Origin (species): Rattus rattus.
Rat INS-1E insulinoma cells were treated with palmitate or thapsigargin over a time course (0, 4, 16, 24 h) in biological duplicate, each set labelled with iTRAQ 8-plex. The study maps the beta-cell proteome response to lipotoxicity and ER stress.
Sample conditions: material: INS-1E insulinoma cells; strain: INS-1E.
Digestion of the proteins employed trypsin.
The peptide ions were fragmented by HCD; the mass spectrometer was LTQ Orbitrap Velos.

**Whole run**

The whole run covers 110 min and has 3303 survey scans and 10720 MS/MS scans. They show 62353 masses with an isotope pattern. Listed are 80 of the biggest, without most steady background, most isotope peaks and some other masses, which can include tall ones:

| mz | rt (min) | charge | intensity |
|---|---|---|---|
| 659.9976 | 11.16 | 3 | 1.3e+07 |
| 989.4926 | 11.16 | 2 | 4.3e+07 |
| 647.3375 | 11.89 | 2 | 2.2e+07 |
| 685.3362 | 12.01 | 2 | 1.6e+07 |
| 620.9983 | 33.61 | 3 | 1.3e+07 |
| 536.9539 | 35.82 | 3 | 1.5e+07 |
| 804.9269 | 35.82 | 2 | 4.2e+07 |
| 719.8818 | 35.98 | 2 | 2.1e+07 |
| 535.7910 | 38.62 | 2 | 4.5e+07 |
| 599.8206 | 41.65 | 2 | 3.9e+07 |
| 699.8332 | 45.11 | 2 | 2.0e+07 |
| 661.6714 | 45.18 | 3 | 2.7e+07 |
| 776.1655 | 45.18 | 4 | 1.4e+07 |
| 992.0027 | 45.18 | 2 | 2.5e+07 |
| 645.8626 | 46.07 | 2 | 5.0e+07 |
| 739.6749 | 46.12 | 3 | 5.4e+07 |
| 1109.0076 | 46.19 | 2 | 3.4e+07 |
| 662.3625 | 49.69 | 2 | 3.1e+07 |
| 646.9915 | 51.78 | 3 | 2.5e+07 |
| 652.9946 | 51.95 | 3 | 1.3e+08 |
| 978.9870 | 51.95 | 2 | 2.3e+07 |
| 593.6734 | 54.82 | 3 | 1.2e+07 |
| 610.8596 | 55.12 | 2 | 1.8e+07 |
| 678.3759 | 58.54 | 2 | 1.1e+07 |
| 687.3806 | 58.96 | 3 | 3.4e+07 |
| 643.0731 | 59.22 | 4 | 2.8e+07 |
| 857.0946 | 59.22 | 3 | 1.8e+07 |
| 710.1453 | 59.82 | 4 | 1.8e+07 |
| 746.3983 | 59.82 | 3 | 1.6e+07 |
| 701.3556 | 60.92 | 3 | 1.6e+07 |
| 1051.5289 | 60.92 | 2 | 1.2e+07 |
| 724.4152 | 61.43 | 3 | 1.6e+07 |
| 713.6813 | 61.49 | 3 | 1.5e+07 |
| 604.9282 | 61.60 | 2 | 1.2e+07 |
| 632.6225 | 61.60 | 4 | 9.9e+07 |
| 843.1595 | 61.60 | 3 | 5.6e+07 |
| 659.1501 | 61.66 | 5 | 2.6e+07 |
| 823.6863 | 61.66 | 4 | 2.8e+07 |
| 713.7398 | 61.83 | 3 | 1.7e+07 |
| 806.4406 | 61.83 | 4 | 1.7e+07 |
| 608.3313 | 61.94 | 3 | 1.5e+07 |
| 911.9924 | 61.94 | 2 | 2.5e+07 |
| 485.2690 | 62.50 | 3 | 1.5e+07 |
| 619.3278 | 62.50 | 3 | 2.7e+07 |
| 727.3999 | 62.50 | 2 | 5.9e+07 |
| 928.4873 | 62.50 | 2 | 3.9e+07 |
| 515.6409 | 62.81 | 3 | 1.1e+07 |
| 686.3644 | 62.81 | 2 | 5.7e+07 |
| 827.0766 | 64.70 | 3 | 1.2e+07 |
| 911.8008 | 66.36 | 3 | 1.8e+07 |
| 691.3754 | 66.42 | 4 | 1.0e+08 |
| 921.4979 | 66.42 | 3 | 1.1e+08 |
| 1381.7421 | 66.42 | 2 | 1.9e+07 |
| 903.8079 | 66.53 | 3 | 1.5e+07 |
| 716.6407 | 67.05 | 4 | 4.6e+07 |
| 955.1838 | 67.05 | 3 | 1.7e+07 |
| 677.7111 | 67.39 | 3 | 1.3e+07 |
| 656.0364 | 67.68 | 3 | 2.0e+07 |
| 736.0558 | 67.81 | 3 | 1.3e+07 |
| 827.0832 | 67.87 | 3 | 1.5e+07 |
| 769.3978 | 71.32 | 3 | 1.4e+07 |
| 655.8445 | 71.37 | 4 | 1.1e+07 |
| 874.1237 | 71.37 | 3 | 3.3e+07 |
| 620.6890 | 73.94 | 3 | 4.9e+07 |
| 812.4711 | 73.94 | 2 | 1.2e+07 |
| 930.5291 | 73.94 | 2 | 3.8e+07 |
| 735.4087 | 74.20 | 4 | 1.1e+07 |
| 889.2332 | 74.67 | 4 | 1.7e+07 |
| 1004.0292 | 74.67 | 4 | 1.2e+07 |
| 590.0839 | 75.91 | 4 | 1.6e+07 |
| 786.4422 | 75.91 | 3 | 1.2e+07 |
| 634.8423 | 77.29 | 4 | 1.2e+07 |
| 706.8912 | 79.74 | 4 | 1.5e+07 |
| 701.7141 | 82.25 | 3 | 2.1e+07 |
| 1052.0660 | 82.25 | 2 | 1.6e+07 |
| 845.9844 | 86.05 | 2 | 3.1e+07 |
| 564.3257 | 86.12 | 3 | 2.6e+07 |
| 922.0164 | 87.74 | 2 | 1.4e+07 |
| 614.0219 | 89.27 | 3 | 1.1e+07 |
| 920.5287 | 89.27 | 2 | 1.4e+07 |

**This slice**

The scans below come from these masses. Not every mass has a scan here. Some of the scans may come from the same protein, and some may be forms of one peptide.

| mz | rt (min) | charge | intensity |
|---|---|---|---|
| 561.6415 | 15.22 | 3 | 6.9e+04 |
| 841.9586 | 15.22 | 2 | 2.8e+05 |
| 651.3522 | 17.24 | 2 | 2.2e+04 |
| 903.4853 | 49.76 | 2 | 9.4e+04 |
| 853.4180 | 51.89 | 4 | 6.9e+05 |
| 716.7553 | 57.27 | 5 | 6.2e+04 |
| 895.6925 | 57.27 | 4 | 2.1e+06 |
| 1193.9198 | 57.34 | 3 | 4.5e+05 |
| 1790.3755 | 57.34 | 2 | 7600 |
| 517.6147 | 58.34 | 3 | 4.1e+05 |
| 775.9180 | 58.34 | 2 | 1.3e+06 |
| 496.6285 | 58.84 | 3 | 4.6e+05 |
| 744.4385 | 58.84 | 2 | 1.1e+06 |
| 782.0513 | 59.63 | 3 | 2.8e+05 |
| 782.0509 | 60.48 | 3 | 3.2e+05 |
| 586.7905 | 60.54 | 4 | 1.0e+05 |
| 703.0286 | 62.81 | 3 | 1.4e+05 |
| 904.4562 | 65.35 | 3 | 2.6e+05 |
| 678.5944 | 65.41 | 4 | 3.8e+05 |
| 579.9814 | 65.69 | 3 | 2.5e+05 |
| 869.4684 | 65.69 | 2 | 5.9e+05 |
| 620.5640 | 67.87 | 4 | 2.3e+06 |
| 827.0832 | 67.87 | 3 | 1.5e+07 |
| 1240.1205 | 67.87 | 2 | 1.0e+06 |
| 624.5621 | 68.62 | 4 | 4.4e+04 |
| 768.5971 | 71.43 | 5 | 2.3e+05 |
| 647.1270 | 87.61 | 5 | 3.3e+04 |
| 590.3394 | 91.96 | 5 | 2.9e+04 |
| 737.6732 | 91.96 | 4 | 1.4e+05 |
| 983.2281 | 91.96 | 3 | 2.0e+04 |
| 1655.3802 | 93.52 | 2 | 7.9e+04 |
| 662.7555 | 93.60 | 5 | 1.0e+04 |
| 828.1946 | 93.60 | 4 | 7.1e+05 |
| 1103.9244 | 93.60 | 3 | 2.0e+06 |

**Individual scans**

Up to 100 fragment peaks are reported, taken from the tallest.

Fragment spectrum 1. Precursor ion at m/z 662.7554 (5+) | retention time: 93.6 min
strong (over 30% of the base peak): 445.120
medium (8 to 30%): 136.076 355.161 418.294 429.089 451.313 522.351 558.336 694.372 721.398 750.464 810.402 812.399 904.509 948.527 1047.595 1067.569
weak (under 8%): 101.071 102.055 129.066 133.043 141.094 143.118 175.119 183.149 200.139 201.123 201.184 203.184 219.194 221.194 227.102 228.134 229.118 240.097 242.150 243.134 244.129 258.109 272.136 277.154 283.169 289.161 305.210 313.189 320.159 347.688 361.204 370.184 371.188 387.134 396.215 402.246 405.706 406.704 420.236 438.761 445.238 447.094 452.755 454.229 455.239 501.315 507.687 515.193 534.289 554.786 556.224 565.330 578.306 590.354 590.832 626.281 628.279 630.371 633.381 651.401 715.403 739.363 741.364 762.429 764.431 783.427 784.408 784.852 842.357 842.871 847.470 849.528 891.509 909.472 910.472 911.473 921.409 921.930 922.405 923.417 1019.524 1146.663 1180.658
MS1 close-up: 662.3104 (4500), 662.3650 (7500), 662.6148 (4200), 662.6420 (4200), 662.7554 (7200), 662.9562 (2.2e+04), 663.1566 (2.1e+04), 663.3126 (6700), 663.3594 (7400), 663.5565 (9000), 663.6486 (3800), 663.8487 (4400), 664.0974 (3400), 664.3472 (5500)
Best match: [iTRAQ8plex]-LM[Oxidation]EPIYLVEIQC[Carbamidomethyl]PEQVVGGIYGVLNR
Confidence: 0.99
Not ruled out: none close
Marked peaks: 175.12 -> y1, 289.16 -> y2, 402.25 -> y3, 501.32 -> y4, 558.34 -> y5, 721.40 -> y6, 361.20 -> y6(2+), 891.51 -> y8, 948.53 -> y9, 1047.60 -> y10, 1146.66 -> y11, 418.29 -> b1, 565.33 -> b2, 694.37 -> b3, 904.51 -> b5, 1067.57 -> b6, 1180.66 -> b7, 272.14 -> y2-NH3, 630.37 -> b3-CH4SO, 228.13 -> int(GGI), 313.19 -> int(VVGG), 320.16 -> int(YGV), 355.16 -> int(PEQ), 371.19 -> int(EIQ), 387.13 -> int(C[Carbamidomethyl]PE), 454.23 -> int(PEQV), 515.19 -> int(QC[Carbamidomethyl]PE), 715.40 -> int(PIYLVE), 101.07 -> immonium Q, 102.06 -> immonium E, 133.04 -> immonium C(cam), 136.08 -> immonium Y, 305.21 -> whole tag

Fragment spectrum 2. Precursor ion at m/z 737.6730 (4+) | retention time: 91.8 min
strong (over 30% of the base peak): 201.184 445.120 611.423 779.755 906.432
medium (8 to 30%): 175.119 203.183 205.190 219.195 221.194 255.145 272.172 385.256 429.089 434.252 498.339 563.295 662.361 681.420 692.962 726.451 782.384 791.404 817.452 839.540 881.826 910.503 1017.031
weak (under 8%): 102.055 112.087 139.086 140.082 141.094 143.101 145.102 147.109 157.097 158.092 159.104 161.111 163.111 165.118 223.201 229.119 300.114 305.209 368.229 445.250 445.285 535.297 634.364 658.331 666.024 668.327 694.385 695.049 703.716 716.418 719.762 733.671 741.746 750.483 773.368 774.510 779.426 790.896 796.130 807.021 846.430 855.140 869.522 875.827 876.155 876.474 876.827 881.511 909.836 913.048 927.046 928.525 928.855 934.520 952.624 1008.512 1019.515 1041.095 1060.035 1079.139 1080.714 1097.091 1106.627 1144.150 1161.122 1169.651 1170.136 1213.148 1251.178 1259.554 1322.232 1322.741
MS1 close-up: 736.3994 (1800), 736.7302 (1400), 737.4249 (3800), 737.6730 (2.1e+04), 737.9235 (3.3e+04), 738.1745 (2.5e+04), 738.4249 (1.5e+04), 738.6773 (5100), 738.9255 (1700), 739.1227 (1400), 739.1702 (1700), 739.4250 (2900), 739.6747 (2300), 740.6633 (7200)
Best match: [iTRAQ8plex]-EEVEDLC[Carbamidomethyl]RLDK[iTRAQ8plex]IIDLIIPR
Confidence: 0.99
Not ruled out: none close
Marked peaks: 175.12 -> y1, 272.17 -> y2, 385.26 -> y3, 498.34 -> y4, 611.42 -> y5, 726.45 -> y6, 839.54 -> y7, 952.62 -> y8, 692.96 -> y9(2+), 750.48 -> y10(2+), 807.02 -> y11(2+), 681.42 -> y14(3+), 1079.14 -> y15(2+), 719.76 -> y15(3+), 434.25 -> b1, 563.30 -> b2, 662.36 -> b3, 791.40 -> b4, 906.43 -> b5, 1019.52 -> b6, 668.33 -> b8(2+), 782.38 -> b10(2+), 666.02 -> b11(3+), 703.72 -> b12(3+), 779.76 -> b14(3+), 817.45 -> b15(3+), 855.14 -> b16(3+), 158.09 -> y1-NH3, 255.15 -> y2-NH3, 368.23 -> y3-NH3, 535.30 -> a2, 634.36 -> a3, 229.12 -> int(EV), 774.51 -> int(LDK[iTRAQ8plex]I), 102.06 -> immonium E, 112.09 -> immonium R-NH3, 305.21 -> whole tag

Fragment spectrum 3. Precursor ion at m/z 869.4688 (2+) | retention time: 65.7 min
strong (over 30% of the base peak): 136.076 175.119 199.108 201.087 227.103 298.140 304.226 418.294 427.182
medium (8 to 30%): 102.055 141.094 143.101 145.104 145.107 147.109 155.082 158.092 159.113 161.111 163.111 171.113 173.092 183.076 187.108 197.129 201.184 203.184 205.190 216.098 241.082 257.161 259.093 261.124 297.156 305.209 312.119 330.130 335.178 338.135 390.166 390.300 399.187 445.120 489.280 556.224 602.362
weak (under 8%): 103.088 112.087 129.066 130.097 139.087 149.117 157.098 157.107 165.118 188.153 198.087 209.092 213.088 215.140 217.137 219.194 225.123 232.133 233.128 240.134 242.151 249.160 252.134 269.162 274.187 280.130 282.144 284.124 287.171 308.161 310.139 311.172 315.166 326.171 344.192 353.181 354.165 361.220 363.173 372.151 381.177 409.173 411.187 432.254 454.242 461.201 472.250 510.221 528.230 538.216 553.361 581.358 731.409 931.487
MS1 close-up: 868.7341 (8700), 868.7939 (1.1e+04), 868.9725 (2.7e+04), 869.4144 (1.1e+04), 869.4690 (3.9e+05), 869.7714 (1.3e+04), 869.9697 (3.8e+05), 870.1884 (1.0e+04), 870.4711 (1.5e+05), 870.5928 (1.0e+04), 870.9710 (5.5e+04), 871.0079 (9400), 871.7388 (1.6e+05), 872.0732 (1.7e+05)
Best match: [iTRAQ8plex]-LYPEAEEIGASVR
Confidence: 0.99
Not ruled out: none close
Marked peaks: 175.12 -> y1, 274.19 -> y2, 361.22 -> y3, 432.25 -> y4, 489.28 -> y5, 602.36 -> y6, 731.41 -> y7, 931.49 -> y9, 418.29 -> b1, 581.36 -> b2, 157.11 -> y1-H2O, 158.09 -> y1-NH3, 257.16 -> y2-NH3, 344.19 -> y3-NH3, 472.25 -> y5-NH3, 390.30 -> a1, 553.36 -> a2, 198.09 -> int(GAS-H2O), 216.10 -> int(GAS), 242.15 -> int(IGA), 280.13 -> int(PEA-H2O), 298.14 -> int(PEA), 312.12 -> int(EAE-H2O), 315.17 -> int(GASV), 330.13 -> int(EAE), 372.15 -> int(YPE-H2O), 390.17 -> int(YPE), 427.18 -> int(PEAE), 461.20 -> int(YPEA), 556.22 -> int(PEAEE), 102.06 -> immonium E, 112.09 -> immonium R-NH3, 136.08 -> immonium Y, 305.21 -> whole tag

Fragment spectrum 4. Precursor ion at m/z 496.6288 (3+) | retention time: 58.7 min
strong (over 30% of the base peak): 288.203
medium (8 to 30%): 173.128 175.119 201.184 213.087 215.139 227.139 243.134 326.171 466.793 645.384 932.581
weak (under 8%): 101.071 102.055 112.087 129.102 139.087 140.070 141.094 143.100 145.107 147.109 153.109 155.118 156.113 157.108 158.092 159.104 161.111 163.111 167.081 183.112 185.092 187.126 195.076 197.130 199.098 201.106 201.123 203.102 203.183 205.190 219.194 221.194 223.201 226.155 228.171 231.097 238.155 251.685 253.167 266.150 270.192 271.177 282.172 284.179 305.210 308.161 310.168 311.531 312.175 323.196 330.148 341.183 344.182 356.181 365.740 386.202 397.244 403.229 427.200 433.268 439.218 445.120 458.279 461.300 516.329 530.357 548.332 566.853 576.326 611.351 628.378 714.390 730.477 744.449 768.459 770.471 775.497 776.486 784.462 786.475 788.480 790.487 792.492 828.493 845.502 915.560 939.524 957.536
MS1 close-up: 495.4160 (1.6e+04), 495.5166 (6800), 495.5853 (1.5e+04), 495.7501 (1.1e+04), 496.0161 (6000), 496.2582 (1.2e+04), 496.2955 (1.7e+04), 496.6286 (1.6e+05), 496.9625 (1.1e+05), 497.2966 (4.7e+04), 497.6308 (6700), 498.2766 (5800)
Best match: [Acetyl]-ALETVPK[iTRAQ8plex]DLR
Confidence: 0.99
Not ruled out: none close
Marked peaks: 175.12 -> y1, 288.20 -> y2, 403.23 -> y3, 932.58 -> y5, 466.79 -> y5(2+), 516.33 -> y6(2+), 566.85 -> y7(2+), 227.14 -> b2, 356.18 -> b3, 157.11 -> y1-H2O, 158.09 -> y1-NH3, 270.19 -> y2-H2O, 271.18 -> y2-NH3, 386.20 -> y3-NH3, 915.56 -> y5-NH3, 458.28 -> y5-NH3(2+), 439.22 -> b4-H2O, 744.45 -> precursor(2+), 173.13 -> int(TV-CO), 183.11 -> int(TV-H2O), 197.13 -> int(VP), 201.12 -> int(TV), 203.10 -> int(ET-CO), 213.09 -> int(ET-H2O), 215.14 -> int(LE-CO), 231.10 -> int(ET), 243.13 -> int(LE), 326.17 -> int(LET-H2O), 344.18 -> int(LET), 530.36 -> int(PK[iTRAQ8plex]), 548.33 -> int(K[iTRAQ8plex]D), 645.38 -> int(PK[iTRAQ8plex]D), 730.48 -> int(TVPK[iTRAQ8plex]), 102.06 -> immonium E, 112.09 -> immonium R-NH3, 305.21 -> whole tag

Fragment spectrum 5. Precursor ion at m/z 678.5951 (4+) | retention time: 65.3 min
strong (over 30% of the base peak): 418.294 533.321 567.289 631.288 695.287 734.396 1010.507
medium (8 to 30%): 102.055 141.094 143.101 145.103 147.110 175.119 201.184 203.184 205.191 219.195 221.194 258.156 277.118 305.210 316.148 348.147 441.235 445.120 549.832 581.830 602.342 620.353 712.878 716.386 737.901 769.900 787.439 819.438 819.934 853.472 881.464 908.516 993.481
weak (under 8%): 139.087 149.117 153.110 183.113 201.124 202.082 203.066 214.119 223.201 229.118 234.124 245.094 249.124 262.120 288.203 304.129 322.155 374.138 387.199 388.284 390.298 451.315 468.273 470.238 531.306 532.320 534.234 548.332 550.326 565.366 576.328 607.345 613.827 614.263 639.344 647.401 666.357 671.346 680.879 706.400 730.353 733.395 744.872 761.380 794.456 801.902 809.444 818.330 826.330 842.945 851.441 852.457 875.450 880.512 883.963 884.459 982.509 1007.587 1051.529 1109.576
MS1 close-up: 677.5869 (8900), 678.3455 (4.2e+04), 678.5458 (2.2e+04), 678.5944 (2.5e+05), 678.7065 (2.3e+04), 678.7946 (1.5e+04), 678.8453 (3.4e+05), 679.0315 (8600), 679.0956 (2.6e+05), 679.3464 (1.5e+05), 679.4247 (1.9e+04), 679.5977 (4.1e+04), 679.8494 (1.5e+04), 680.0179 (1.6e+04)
Best match: [iTRAQ8plex]-LDSNFEVNFDK[iTRAQ8plex]VPM[Oxidation]EM[Oxidation]R
Confidence: 0.99
Not ruled out: none close
Marked peaks: 175.12 -> y1, 322.16 -> y2, 695.29 -> y5, 348.15 -> y5(2+), 613.83 -> y7(2+), 671.35 -> y8(2+), 744.87 -> y9(2+), 801.90 -> y10(2+), 851.44 -> y11(2+), 418.29 -> b1, 533.32 -> b2, 620.35 -> b3, 734.40 -> b4, 881.46 -> b5, 1010.51 -> b6, 1109.58 -> b7, 258.16 -> y2-CH4SO, 387.20 -> y3-CH4SO, 534.23 -> y4-CH4SO, 631.29 -> y5-CH4SO, 316.15 -> y5-CH4SO(2+), 730.35 -> y6-CH4SO, 581.83 -> y7-CH4SO(2+), 639.34 -> y8-CH4SO(2+), 712.88 -> y9-CH4SO(2+), 769.90 -> y10-CH4SO(2+), 819.44 -> y11-CH4SO(2+), 602.34 -> b3-H2O, 716.39 -> b4-H2O, 993.48 -> b6-NH3, 390.30 -> a1, 706.40 -> a4, 853.47 -> a5, 982.51 -> a6, 374.14 -> int(PM[Oxidation]E), 647.40 -> int(DK[iTRAQ8plex]V), 809.44 -> int(NFDK[iTRAQ8plex]), 102.06 -> immonium E, 305.21 -> whole tag, 819.93 -> y11-CH4SO(2+) 13C

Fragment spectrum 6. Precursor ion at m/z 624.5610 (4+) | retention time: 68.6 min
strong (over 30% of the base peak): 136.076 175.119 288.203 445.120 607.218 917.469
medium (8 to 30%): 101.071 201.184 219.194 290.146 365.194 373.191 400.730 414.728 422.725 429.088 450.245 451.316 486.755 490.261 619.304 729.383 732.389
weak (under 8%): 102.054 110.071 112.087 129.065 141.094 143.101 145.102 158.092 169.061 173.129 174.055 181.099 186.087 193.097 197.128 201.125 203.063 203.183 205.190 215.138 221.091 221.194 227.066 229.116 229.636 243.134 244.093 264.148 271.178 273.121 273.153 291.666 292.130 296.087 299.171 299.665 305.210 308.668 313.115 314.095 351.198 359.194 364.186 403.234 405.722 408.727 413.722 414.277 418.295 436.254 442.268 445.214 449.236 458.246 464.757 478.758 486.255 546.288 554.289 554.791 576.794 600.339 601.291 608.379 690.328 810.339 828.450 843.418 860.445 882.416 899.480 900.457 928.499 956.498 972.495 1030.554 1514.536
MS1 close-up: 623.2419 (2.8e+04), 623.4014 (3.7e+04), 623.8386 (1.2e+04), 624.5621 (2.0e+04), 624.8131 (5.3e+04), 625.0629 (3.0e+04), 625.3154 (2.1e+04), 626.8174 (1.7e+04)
Best match: no reliable match

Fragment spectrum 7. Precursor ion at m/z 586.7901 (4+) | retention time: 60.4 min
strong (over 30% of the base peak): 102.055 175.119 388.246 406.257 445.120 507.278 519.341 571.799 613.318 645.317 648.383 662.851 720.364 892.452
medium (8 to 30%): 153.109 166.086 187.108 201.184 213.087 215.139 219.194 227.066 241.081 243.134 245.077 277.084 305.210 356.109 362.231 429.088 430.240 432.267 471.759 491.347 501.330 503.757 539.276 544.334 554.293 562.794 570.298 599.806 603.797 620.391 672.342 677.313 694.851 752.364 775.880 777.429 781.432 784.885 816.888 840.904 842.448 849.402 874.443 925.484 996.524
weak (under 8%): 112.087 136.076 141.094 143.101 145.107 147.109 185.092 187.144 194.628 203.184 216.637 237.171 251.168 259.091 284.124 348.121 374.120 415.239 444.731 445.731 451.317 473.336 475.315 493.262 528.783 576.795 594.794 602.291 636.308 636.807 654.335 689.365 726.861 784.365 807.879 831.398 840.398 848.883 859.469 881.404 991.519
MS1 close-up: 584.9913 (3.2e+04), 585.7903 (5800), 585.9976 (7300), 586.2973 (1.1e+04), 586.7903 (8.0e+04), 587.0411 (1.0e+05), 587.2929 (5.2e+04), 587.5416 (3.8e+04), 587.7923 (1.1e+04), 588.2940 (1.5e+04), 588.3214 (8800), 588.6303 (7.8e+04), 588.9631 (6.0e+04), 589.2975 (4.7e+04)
Best match: [iTRAQ8plex]-TLEEDVM[Oxidation]EAM[Oxidation]GIQETRR
Confidence: 0.99
Not ruled out: none close
Marked peaks: 175.12 -> y1, 432.27 -> y3, 216.64 -> y3(2+), 689.37 -> y5, 859.47 -> y7, 430.24 -> y7(2+), 503.76 -> y8(2+), 539.28 -> y9(2+), 603.80 -> y10(2+), 677.31 -> y11(2+), 784.37 -> y13(2+), 848.88 -> y14(2+), 406.26 -> b1, 519.34 -> b2, 648.38 -> b3, 777.43 -> b4, 892.45 -> b5, 991.52 -> b6, 415.24 -> y3-NH3, 672.34 -> y5-NH3, 842.45 -> y7-NH3, 471.76 -> y8-CH4SO(2+), 507.28 -> y9-CH4SO(2+), 571.80 -> y10-CH4SO(2+), 594.79 -> y10-H2O(2+), 645.32 -> y11-CH4SO(2+), 752.36 -> y13-CH4SO(2+), 816.89 -> y14-CH4SO(2+), 501.33 -> b2-H2O, 874.44 -> b5-H2O, 491.35 -> a2, 620.39 -> a3, 348.12 -> int(M[Oxidation]EA), 356.11 -> int(EED-H2O), 374.12 -> int(EED), 102.06 -> immonium E, 112.09 -> immonium R-NH3, 305.21 -> whole tag

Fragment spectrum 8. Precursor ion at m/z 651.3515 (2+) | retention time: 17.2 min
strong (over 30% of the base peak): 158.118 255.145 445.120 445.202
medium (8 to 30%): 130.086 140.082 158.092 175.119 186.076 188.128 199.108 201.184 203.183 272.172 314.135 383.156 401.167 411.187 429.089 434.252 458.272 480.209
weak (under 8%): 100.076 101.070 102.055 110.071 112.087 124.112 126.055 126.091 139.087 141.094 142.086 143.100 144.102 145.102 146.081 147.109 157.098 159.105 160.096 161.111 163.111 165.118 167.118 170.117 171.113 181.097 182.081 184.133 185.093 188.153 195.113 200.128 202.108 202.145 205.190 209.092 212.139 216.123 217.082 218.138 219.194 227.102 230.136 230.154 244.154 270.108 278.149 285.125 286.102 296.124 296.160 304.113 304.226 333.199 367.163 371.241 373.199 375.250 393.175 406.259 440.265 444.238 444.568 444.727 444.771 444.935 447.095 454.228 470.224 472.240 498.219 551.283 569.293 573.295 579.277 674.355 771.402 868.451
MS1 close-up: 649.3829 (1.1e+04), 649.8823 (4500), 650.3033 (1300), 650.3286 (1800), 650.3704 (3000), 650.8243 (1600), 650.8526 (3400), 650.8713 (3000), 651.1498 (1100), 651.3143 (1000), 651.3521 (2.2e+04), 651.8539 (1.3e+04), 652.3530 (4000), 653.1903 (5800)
Best match: [iTRAQ8plex]-EPPTDSVPR
Confidence: 0.99
Not ruled out: none close
Marked peaks: 175.12 -> y1, 272.17 -> y2, 371.24 -> y3, 458.27 -> y4, 573.30 -> y5, 674.36 -> y6, 771.40 -> y7, 868.45 -> y8, 434.25 -> b1, 158.09 -> y1-NH3, 255.15 -> y2-NH3, 440.27 -> y4-H2O, 278.15 -> y5-H2O(2+), 406.26 -> a1, 286.10 -> int(TDS-H2O), 296.12 -> int(PTD-H2O), 296.16 -> int(PPT), 304.11 -> int(TDS), 314.14 -> int(PTD), 401.17 -> int(PTDS), 411.19 -> int(PPTD), 498.22 -> int(PPTDS), 102.06 -> immonium E, 112.09 -> immonium R-NH3

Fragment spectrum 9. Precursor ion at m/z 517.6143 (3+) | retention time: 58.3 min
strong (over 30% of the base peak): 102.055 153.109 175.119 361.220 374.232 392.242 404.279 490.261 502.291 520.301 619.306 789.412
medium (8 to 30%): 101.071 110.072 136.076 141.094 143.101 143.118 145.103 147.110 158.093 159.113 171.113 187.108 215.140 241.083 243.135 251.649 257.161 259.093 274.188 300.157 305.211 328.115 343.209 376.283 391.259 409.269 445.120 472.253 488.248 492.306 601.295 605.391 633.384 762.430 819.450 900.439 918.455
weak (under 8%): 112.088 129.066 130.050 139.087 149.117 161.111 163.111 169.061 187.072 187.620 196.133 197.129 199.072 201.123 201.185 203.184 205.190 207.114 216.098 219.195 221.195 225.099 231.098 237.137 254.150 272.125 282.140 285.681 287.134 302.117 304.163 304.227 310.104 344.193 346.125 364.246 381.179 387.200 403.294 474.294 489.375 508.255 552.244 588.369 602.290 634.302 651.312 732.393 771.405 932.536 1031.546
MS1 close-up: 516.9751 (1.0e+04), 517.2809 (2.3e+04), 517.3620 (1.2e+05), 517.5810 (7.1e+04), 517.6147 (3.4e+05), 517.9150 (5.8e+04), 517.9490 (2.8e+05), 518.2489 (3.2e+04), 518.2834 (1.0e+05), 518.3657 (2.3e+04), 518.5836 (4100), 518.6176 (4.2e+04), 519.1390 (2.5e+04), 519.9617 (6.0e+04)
Best match: [iTRAQ8plex]-SQLEGLEESVR
Confidence: 0.99
Not ruled out: none close
Marked peaks: 175.12 -> y1, 274.19 -> y2, 361.22 -> y3, 490.26 -> y4, 619.31 -> y5, 732.39 -> y6, 789.41 -> y7, 918.46 -> y8, 1031.55 -> y9, 387.20 -> y10(3+), 392.24 -> b1, 520.30 -> b2, 633.38 -> b3, 762.43 -> b4, 819.45 -> b5, 932.54 -> b6, 158.09 -> y1-NH3, 257.16 -> y2-NH3, 343.21 -> y3-H2O, 344.19 -> y3-NH3, 472.25 -> y4-H2O, 601.30 -> y5-H2O, 771.41 -> y7-H2O, 900.44 -> y8-H2O, 502.29 -> b2-H2O, 364.25 -> a1, 492.31 -> a2, 605.39 -> a3, 143.12 -> int(GL-CO), 159.11 -> int(SV-CO), 169.06 -> int(EG-H2O), 171.11 -> int(GL), 187.07 -> int(EG), 187.11 -> int(SV), 215.14 -> int(LE-CO), 231.10 -> int(EE-CO), 241.08 -> int(EE-H2O), 243.14 -> int(LE), 259.09 -> int(EE), 300.16 -> int(LEG), 328.12 -> int(EES-H2O), 346.13 -> int(EES), 101.07 -> immonium Q, 102.06 -> immonium E, 112.09 -> immonium R-NH3, 305.21 -> whole tag, 602.29 -> y5-H2O 13C

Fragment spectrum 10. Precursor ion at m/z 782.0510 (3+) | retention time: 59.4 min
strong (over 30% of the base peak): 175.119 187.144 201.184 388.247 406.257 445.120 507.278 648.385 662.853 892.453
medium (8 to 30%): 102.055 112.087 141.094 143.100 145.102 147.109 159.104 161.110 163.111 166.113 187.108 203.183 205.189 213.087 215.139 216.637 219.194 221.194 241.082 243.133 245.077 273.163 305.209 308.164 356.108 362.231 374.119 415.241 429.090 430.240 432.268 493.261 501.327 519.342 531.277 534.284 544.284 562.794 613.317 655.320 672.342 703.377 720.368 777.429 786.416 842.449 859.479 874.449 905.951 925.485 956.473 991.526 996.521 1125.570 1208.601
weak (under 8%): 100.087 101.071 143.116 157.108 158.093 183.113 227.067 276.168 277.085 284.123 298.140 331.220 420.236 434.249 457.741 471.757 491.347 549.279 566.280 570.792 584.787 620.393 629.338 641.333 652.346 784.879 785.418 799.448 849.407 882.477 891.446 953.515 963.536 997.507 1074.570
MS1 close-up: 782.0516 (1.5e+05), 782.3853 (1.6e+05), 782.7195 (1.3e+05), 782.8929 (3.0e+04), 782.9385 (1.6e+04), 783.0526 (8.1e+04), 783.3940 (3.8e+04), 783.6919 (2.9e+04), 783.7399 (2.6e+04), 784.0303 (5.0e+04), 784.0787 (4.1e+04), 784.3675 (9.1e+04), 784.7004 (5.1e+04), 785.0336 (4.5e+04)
Same neutral mass as scan 7, in a different charge state. Recurring here: that scan's b4, b5, b6, y1, y3, y3(2+), y7 and y7(2+).
Best match: [iTRAQ8plex]-TLEEDVM[Oxidation]EAM[Oxidation]GIQETRR
Confidence: 0.99
Not ruled out: none close
Marked peaks: 175.12 -> y1, 331.22 -> y2, 166.11 -> y2(2+), 432.27 -> y3, 216.64 -> y3(2+), 859.48 -> y7, 430.24 -> y7(2+), 406.26 -> b1, 519.34 -> b2, 648.39 -> b3, 777.43 -> b4, 892.45 -> b5, 991.53 -> b6, 157.11 -> y1-H2O, 158.09 -> y1-NH3, 415.24 -> y3-NH3, 544.28 -> y4-NH3, 672.34 -> y5-NH3, 785.42 -> y6-NH3, 842.45 -> y7-NH3, 501.33 -> b2-H2O, 874.45 -> b5-H2O, 1074.57 -> b7-CH4SO, 491.35 -> a2, 620.39 -> a3, 963.54 -> a6, 356.11 -> int(EED-H2O), 374.12 -> int(EED), 101.07 -> immonium Q, 102.06 -> immonium E, 112.09 -> immonium R-NH3, 305.21 -> whole tag

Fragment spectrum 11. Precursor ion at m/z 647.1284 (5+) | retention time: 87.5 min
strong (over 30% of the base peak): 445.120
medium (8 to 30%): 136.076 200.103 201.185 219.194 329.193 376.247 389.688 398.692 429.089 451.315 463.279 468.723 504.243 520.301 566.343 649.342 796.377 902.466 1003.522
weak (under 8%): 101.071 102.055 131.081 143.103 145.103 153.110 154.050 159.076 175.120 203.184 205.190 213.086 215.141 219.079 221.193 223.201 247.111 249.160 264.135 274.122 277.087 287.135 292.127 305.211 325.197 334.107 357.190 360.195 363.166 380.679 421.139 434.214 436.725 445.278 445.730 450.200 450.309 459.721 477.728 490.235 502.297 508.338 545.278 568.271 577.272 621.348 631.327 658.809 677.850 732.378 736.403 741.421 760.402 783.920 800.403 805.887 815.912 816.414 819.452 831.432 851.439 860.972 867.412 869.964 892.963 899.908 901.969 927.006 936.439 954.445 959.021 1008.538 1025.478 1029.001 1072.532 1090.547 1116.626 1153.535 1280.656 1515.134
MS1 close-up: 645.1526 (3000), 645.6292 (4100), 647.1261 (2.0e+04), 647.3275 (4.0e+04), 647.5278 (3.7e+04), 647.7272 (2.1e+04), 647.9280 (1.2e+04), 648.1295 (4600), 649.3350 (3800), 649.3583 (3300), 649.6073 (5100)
Best match: [iTRAQ8plex]-ASGEM[Oxidation]ASAQYITAALRDLFDSM[Oxidation]DK[iTRAQ8plex]
Confidence: 0.99
Not ruled out: none close
Marked peaks: 451.32 -> y1, 566.34 -> y2, 357.19 -> y3(2+), 800.40 -> y4, 815.91 -> y11(2+), 851.44 -> y12(2+), 901.97 -> y13(2+), 376.25 -> b1, 463.28 -> b2, 520.30 -> b3, 649.34 -> b4, 796.38 -> b5, 867.41 -> b6, 954.45 -> b7, 1025.48 -> b8, 1153.54 -> b9, 1029.00 -> b17(2+), 325.20 -> y3-CH4SO(2+), 736.40 -> y4-CH4SO, 783.92 -> y11-CH4SO(2+), 869.96 -> y13-CH4SO(2+), 892.96 -> y13-H2O(2+), 502.30 -> b3-H2O, 631.33 -> b4-H2O, 732.38 -> b5-CH4SO, 936.44 -> b7-H2O, 621.35 -> a4, 287.14 -> int(SAQ), 334.11 -> int(GEM[Oxidation]), 363.17 -> int(AQY), 421.14 -> int(SGEM[Oxidation]), 450.20 -> int(SAQY), 101.07 -> immonium Q, 102.06 -> immonium E, 136.08 -> immonium Y, 305.21 -> whole tag, 816.41 -> y11(2+) 13C, 902.47 -> y13(2+) 13C

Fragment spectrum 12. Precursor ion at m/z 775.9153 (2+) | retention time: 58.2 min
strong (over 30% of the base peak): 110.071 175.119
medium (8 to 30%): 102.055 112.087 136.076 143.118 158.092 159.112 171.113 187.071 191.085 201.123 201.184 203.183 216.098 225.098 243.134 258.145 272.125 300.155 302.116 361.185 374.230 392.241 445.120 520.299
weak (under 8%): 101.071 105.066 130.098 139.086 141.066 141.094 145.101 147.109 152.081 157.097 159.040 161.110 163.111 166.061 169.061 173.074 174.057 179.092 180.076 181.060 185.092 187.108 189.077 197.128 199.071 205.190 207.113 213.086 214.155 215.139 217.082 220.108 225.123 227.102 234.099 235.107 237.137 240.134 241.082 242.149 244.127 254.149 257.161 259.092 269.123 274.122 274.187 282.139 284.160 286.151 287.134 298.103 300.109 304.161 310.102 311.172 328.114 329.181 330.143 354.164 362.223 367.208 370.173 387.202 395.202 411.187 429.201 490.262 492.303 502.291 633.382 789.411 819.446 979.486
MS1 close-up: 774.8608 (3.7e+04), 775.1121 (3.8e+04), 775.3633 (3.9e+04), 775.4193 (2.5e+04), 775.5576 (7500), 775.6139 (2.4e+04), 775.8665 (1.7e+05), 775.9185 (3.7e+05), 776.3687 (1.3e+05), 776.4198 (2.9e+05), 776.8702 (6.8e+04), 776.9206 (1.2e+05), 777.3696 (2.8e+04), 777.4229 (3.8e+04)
Same neutral mass as scan 9, at another charge and at about the same time. Recurring here: that scan's b1, b2, b3, b5, y1, y2, y4 and y7.
Best match: [iTRAQ8plex]-SQLEGLEESVR
Confidence: 0.99
Not ruled out: none close
Marked peaks: 175.12 -> y1, 274.19 -> y2, 490.26 -> y4, 789.41 -> y7, 395.20 -> y7(2+), 392.24 -> b1, 520.30 -> b2, 633.38 -> b3, 819.45 -> b5, 158.09 -> y1-NH3, 257.16 -> y2-NH3, 502.29 -> b2-H2O, 492.30 -> a2, 101.07 -> immonium Q, 102.06 -> immonium E, 112.09 -> immonium R-NH3

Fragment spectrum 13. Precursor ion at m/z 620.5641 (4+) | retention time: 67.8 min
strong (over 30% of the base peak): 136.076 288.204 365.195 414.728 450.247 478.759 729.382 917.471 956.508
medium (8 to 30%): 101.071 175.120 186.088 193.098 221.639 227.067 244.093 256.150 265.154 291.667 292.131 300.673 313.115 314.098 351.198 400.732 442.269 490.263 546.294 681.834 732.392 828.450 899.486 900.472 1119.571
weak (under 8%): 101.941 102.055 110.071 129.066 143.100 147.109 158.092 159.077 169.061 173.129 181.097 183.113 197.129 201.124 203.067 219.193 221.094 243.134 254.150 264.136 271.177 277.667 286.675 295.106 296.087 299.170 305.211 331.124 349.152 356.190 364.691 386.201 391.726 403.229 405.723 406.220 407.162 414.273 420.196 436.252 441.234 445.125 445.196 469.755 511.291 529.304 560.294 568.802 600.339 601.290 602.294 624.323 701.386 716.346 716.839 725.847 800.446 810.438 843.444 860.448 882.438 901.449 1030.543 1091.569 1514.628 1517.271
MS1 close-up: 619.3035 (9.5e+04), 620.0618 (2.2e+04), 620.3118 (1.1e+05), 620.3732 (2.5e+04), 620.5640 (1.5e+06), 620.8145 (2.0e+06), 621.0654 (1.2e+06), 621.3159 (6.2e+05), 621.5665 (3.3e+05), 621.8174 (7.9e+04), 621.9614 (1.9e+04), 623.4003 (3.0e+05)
Best match: [iTRAQ8plex]-HSAEVAGYQDSIGQLESDLR
Confidence: 0.99
Not ruled out: none close
Marked peaks: 175.12 -> y1, 288.20 -> y2, 403.23 -> y3, 490.26 -> y4, 732.39 -> y6, 860.45 -> y7, 917.47 -> y8, 1030.54 -> y9, 442.27 -> b1, 221.64 -> b1(2+), 529.30 -> b2, 265.15 -> b2(2+), 600.34 -> b3, 300.67 -> b3(2+), 729.38 -> b4, 365.20 -> b4(2+), 828.45 -> b5, 414.73 -> b5(2+), 899.49 -> b6, 450.25 -> b6(2+), 956.51 -> b7, 478.76 -> b7(2+), 1119.57 -> b8, 560.29 -> b8(2+), 624.32 -> b9(2+), 681.83 -> b10(2+), 158.09 -> y1-NH3, 271.18 -> y2-NH3, 386.20 -> y3-NH3, 601.29 -> y5-H2O, 511.29 -> b2-H2O, 256.15 -> b2-H2O(2+), 291.67 -> b3-H2O(2+), 356.19 -> b4-H2O(2+), 810.44 -> b5-H2O, 405.72 -> b5-H2O(2+), 469.76 -> b7-H2O(2+), 716.35 -> b11-H2O(2+), 716.84 -> b11-NH3(2+), 414.27 -> a1, 701.39 -> a4, 800.45 -> a5, 1091.57 -> a8, 129.07 -> int(AG), 159.08 -> int(SA), 173.13 -> int(SI-CO), 183.11 -> int(SI-H2O), 186.09 -> int(GQ), 193.10 -> int(GY-CO), 201.12 -> int(SI), 203.07 -> int(DS), 221.09 -> int(GY), 243.13 -> int(LE), 244.09 -> int(QD), 264.14 -> int(YQ-CO), 292.13 -> int(YQ), 299.17 -> int(IGQ), 313.12 -> int(QDS-H2O), 331.12 -> int(QDS), 349.15 -> int(GYQ), 407.16 -> int(YQD), 445.20 -> int(LESD), 101.07 -> immonium Q, 102.06 -> immonium E, 110.07 -> immonium H, 136.08 -> immonium Y, 305.21 -> whole tag, 406.22 -> b5-H2O(2+) 13C

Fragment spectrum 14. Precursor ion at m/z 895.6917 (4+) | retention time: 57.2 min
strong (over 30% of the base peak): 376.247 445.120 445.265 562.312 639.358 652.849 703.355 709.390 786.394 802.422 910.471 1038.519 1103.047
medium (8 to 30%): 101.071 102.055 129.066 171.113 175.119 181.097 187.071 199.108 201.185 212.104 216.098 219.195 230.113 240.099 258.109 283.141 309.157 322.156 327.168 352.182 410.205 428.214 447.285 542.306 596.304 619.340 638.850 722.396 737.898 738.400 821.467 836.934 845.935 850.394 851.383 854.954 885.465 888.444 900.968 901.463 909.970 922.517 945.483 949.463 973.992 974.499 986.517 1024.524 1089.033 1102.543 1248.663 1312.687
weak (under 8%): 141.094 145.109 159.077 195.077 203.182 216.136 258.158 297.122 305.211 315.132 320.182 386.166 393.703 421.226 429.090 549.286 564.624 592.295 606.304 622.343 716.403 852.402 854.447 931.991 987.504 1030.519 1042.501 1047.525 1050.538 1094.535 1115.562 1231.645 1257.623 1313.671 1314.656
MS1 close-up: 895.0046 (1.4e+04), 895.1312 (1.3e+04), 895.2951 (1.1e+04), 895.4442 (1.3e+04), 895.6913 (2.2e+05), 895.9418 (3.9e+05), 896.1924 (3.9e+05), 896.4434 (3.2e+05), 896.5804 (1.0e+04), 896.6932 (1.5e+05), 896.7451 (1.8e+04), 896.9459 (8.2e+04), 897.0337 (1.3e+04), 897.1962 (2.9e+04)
Best match: [iTRAQ8plex]-AADGPGDRFIIGESQAGEQPTQTVM[Oxidation]PGQVM[Oxidation]R
Confidence: 0.99
Not ruled out: none close
Marked peaks: 175.12 -> y1, 322.16 -> y2, 421.23 -> y3, 549.29 -> y4, 606.30 -> y5, 703.36 -> y6, 352.18 -> y6(2+), 850.39 -> y7, 949.46 -> y8, 376.25 -> b1, 447.29 -> b2, 562.31 -> b3, 619.34 -> b4, 716.40 -> b5, 888.44 -> b7, 596.30 -> b9(2+), 652.85 -> b10(2+), 709.39 -> b11(2+), 737.90 -> b12(2+), 802.42 -> b13(2+), 845.94 -> b14(2+), 909.97 -> b15(2+), 945.48 -> b16(2+), 973.99 -> b17(2+), 1038.52 -> b18(2+), 1102.54 -> b19(2+), 258.16 -> y2-CH4SO, 542.31 -> y5-CH4SO, 639.36 -> y6-CH4SO, 320.18 -> y6-CH4SO(2+), 786.39 -> y7-CH4SO, 885.47 -> y8-CH4SO, 986.52 -> y9-CH4SO, 836.93 -> b14-H2O(2+), 900.97 -> b15-H2O(2+), 901.46 -> b15-NH3(2+), 129.07 -> int(AG), 159.08 -> int(AD-CO), 171.11 -> int(IG), 181.10 -> int(PT-H2O), 187.07 -> int(AD), 199.11 -> int(PT), 212.10 -> int(GPG), 216.10 -> int(SQ), 230.11 -> int(TQ), 240.10 -> int(EQ-H2O), 258.11 -> int(EQ), 283.14 -> int(PGQ), 297.12 -> int(GEQ-H2O), 309.16 -> int(QPT-H2O), 315.13 -> int(GEQ), 327.17 -> int(QPT), 386.17 -> int(QAGE), 428.21 -> int(PTQT), 101.07 -> immonium Q, 102.06 -> immonium E, 305.21 -> whole tag, 738.40 -> b12(2+) 13C, 851.38 -> y7 13C, 910.47 -> b15(2+) 13C, 974.50 -> b17(2+) 13C, 987.50 -> y9-CH4SO 13C, 1103.05 -> b19(2+) 13C

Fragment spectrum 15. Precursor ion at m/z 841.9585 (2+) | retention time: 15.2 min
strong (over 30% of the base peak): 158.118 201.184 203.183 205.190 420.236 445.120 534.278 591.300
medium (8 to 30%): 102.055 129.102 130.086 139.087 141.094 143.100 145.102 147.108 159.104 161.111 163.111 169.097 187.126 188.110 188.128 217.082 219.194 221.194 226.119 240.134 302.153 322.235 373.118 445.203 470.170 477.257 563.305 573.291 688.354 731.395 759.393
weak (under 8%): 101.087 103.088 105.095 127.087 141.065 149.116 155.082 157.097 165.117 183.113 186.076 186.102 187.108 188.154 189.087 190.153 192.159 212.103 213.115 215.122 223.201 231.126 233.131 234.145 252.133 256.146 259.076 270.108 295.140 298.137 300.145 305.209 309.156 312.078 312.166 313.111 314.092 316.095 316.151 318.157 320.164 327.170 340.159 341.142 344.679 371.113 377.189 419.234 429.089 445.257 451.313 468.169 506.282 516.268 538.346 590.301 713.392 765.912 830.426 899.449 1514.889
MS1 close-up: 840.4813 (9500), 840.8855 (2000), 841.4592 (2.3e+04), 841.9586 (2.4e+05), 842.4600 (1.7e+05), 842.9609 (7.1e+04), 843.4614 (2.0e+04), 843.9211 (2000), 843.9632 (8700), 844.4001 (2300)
Best match: [iTRAQ8plex]-DGGGPAASEVSK[iTRAQ8plex]
Confidence: 0.99
Not ruled out: none close
Marked peaks: 451.31 -> y1, 538.35 -> y2, 420.24 -> b1, 477.26 -> b2, 534.28 -> b3, 591.30 -> b4, 688.35 -> b5, 759.39 -> b6, 830.43 -> b7, 516.27 -> b3-H2O, 573.29 -> b4-H2O, 899.45 -> b8-H2O, 506.28 -> a3, 563.31 -> a4, 731.40 -> a6, 212.10 -> int(GGP), 226.12 -> int(GPA), 240.13 -> int(PAA), 298.14 -> int(SEV-H2O), 316.15 -> int(SEV), 102.06 -> immonium E, 305.21 -> whole tag

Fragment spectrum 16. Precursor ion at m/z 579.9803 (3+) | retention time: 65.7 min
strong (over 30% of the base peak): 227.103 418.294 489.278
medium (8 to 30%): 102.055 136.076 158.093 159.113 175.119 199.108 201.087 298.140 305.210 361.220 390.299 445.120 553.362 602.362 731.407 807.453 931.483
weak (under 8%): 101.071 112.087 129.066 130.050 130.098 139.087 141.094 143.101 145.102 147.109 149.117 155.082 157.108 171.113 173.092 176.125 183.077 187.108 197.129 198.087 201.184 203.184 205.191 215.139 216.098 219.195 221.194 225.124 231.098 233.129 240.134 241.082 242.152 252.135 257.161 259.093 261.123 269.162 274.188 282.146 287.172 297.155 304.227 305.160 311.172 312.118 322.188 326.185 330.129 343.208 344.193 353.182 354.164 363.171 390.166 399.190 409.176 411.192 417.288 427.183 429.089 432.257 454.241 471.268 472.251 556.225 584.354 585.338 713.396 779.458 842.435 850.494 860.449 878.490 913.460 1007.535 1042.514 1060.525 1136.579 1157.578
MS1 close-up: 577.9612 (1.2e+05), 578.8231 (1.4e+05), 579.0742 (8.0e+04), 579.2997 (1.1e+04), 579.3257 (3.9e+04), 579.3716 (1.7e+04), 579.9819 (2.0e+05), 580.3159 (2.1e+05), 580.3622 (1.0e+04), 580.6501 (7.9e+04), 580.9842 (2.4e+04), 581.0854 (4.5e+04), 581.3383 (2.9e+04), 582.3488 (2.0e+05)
The same neutral mass as scan 3, at another charge and at about the same time. Shared peaks include that scan's y1, y2, y3, y4, y5, y6, y7 and y9.
Best match: [iTRAQ8plex]-LYPEAEEIGASVR
Confidence: 0.99
Not ruled out: none close
Marked peaks: 175.12 -> y1, 274.19 -> y2, 361.22 -> y3, 432.26 -> y4, 489.28 -> y5, 602.36 -> y6, 731.41 -> y7, 860.45 -> y8, 931.48 -> y9, 1060.53 -> y10, 1157.58 -> y11, 418.29 -> b1, 807.45 -> b4, 878.49 -> b5, 1007.54 -> b6, 1136.58 -> b7, 157.11 -> y1-H2O, 158.09 -> y1-NH3, 257.16 -> y2-NH3, 343.21 -> y3-H2O, 344.19 -> y3-NH3, 471.27 -> y5-H2O, 472.25 -> y5-NH3, 584.35 -> y6-H2O, 585.34 -> y6-NH3, 713.40 -> y7-H2O, 842.44 -> y8-H2O, 1042.51 -> y10-H2O, 390.30 -> a1, 553.36 -> a2, 779.46 -> a4, 850.49 -> a5, 101.07 -> int(GA-CO), 129.07 -> int(GA), 159.11 -> int(SV-CO), 171.11 -> int(IG), 173.09 -> int(EA-CO), 183.08 -> int(EA-H2O), 187.11 -> int(SV), 198.09 -> int(GAS-H2O), 199.11 -> int(PE-CO), 201.09 -> int(EA), 216.10 -> int(GAS), 227.10 -> int(PE), 231.10 -> int(EE-CO), 233.13 -> int(YP-CO), 241.08 -> int(EE-H2O), 242.15 -> int(IGA), 259.09 -> int(EE), 261.12 -> int(YP), 298.14 -> int(PEA), 312.12 -> int(EAE-H2O), 330.13 -> int(EAE), 390.17 -> int(YPE), 427.18 -> int(PEAE), 556.23 -> int(PEAEE), 102.06 -> immonium E, 112.09 -> immonium R-NH3, 136.08 -> immonium Y, 305.21 -> whole tag, 176.13 -> y1 13C

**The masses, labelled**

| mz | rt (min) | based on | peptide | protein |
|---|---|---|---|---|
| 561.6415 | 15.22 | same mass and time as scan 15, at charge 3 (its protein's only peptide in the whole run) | [iTRAQ8plex]-DGGGPAASEVSK[iTRAQ8plex] | Larp7 (rests on one peptide) |
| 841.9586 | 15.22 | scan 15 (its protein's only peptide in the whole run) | [iTRAQ8plex]-DGGGPAASEVSK[iTRAQ8plex] | Larp7 (rests on one peptide) |
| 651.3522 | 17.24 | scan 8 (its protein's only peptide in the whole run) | [iTRAQ8plex]-EPPTDSVPR | Ddx10 (rests on one peptide) |
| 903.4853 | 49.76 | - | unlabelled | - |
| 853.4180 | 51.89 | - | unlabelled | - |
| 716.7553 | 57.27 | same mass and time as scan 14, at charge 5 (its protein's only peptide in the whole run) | [iTRAQ8plex]-AADGPGDRFIIGESQAGEQPTQTVM[Oxidation]PGQVM[Oxidation]R | Gphn (rests on one peptide) |
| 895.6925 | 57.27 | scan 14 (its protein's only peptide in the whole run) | [iTRAQ8plex]-AADGPGDRFIIGESQAGEQPTQTVM[Oxidation]PGQVM[Oxidation]R | Gphn (rests on one peptide) |
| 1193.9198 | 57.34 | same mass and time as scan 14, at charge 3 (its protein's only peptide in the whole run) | [iTRAQ8plex]-AADGPGDRFIIGESQAGEQPTQTVM[Oxidation]PGQVM[Oxidation]R | Gphn (rests on one peptide) |
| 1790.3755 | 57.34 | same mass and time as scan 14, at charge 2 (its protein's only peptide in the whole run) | [iTRAQ8plex]-AADGPGDRFIIGESQAGEQPTQTVM[Oxidation]PGQVM[Oxidation]R | Gphn (rests on one peptide) |
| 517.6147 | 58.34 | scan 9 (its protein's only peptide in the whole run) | [iTRAQ8plex]-SQLEGLEESVR | Plxnb2 (rests on one peptide) |
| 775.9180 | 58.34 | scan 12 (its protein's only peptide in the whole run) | [iTRAQ8plex]-SQLEGLEESVR | Plxnb2 (rests on one peptide) |
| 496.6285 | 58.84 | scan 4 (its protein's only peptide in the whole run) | [Acetyl]-ALETVPK[iTRAQ8plex]DLR | Supt4h1 (rests on one peptide) |
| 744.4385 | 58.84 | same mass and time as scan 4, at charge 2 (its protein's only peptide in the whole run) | [Acetyl]-ALETVPK[iTRAQ8plex]DLR | Supt4h1 (rests on one peptide) |
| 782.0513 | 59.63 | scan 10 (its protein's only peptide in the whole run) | [iTRAQ8plex]-TLEEDVM[Oxidation]EAM[Oxidation]GIQETRR | Mrpl24 (rests on one peptide) |
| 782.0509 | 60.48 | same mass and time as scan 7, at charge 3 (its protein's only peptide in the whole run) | [iTRAQ8plex]-TLEEDVM[Oxidation]EAM[Oxidation]GIQETRR | Mrpl24 (rests on one peptide) |
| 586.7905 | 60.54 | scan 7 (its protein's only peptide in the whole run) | [iTRAQ8plex]-TLEEDVM[Oxidation]EAM[Oxidation]GIQETRR | Mrpl24 (rests on one peptide) |
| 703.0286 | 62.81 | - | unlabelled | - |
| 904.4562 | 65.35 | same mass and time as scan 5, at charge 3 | [iTRAQ8plex]-LDSNFEVNFDK[iTRAQ8plex]VPM[Oxidation]EM[Oxidation]R | Vps13c |
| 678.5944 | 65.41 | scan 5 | [iTRAQ8plex]-LDSNFEVNFDK[iTRAQ8plex]VPM[Oxidation]EM[Oxidation]R | Vps13c |
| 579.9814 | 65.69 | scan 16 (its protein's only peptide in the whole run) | [iTRAQ8plex]-LYPEAEEIGASVR | Rufy2 (rests on one peptide) |
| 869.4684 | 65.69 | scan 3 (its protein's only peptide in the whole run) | [iTRAQ8plex]-LYPEAEEIGASVR | Rufy2 (rests on one peptide) |
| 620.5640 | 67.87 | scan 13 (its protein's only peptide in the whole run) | [iTRAQ8plex]-HSAEVAGYQDSIGQLESDLR | Ina (rests on one peptide) |
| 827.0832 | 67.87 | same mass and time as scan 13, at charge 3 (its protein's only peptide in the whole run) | [iTRAQ8plex]-HSAEVAGYQDSIGQLESDLR | Ina (rests on one peptide) |
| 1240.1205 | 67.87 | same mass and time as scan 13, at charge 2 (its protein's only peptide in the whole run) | [iTRAQ8plex]-HSAEVAGYQDSIGQLESDLR | Ina (rests on one peptide) |
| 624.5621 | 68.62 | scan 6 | unlabelled | - |
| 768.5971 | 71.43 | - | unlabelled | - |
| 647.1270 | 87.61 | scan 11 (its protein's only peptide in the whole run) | [iTRAQ8plex]-ASGEM[Oxidation]ASAQYITAALRDLFDSM[Oxidation]DK[iTRAQ8plex] | Usp14 (rests on one peptide) |
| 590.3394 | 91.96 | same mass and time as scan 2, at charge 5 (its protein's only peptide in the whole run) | [iTRAQ8plex]-EEVEDLC[Carbamidomethyl]RLDK[iTRAQ8plex]IIDLIIPR | Aldh18a1 (rests on one peptide) |
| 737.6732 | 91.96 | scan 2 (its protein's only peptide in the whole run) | [iTRAQ8plex]-EEVEDLC[Carbamidomethyl]RLDK[iTRAQ8plex]IIDLIIPR | Aldh18a1 (rests on one peptide) |
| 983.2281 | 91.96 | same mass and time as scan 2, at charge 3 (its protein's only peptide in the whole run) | [iTRAQ8plex]-EEVEDLC[Carbamidomethyl]RLDK[iTRAQ8plex]IIDLIIPR | Aldh18a1 (rests on one peptide) |
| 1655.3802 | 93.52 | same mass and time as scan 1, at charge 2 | [iTRAQ8plex]-LM[Oxidation]EPIYLVEIQC[Carbamidomethyl]PEQVVGGIYGVLNR | Eef2 |
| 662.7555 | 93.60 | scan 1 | [iTRAQ8plex]-LM[Oxidation]EPIYLVEIQC[Carbamidomethyl]PEQVVGGIYGVLNR | Eef2 |
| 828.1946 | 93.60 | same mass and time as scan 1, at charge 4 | [iTRAQ8plex]-LM[Oxidation]EPIYLVEIQC[Carbamidomethyl]PEQVVGGIYGVLNR | Eef2 |
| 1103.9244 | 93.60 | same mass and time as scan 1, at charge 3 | [iTRAQ8plex]-LM[Oxidation]EPIYLVEIQC[Carbamidomethyl]PEQVVGGIYGVLNR | Eef2 |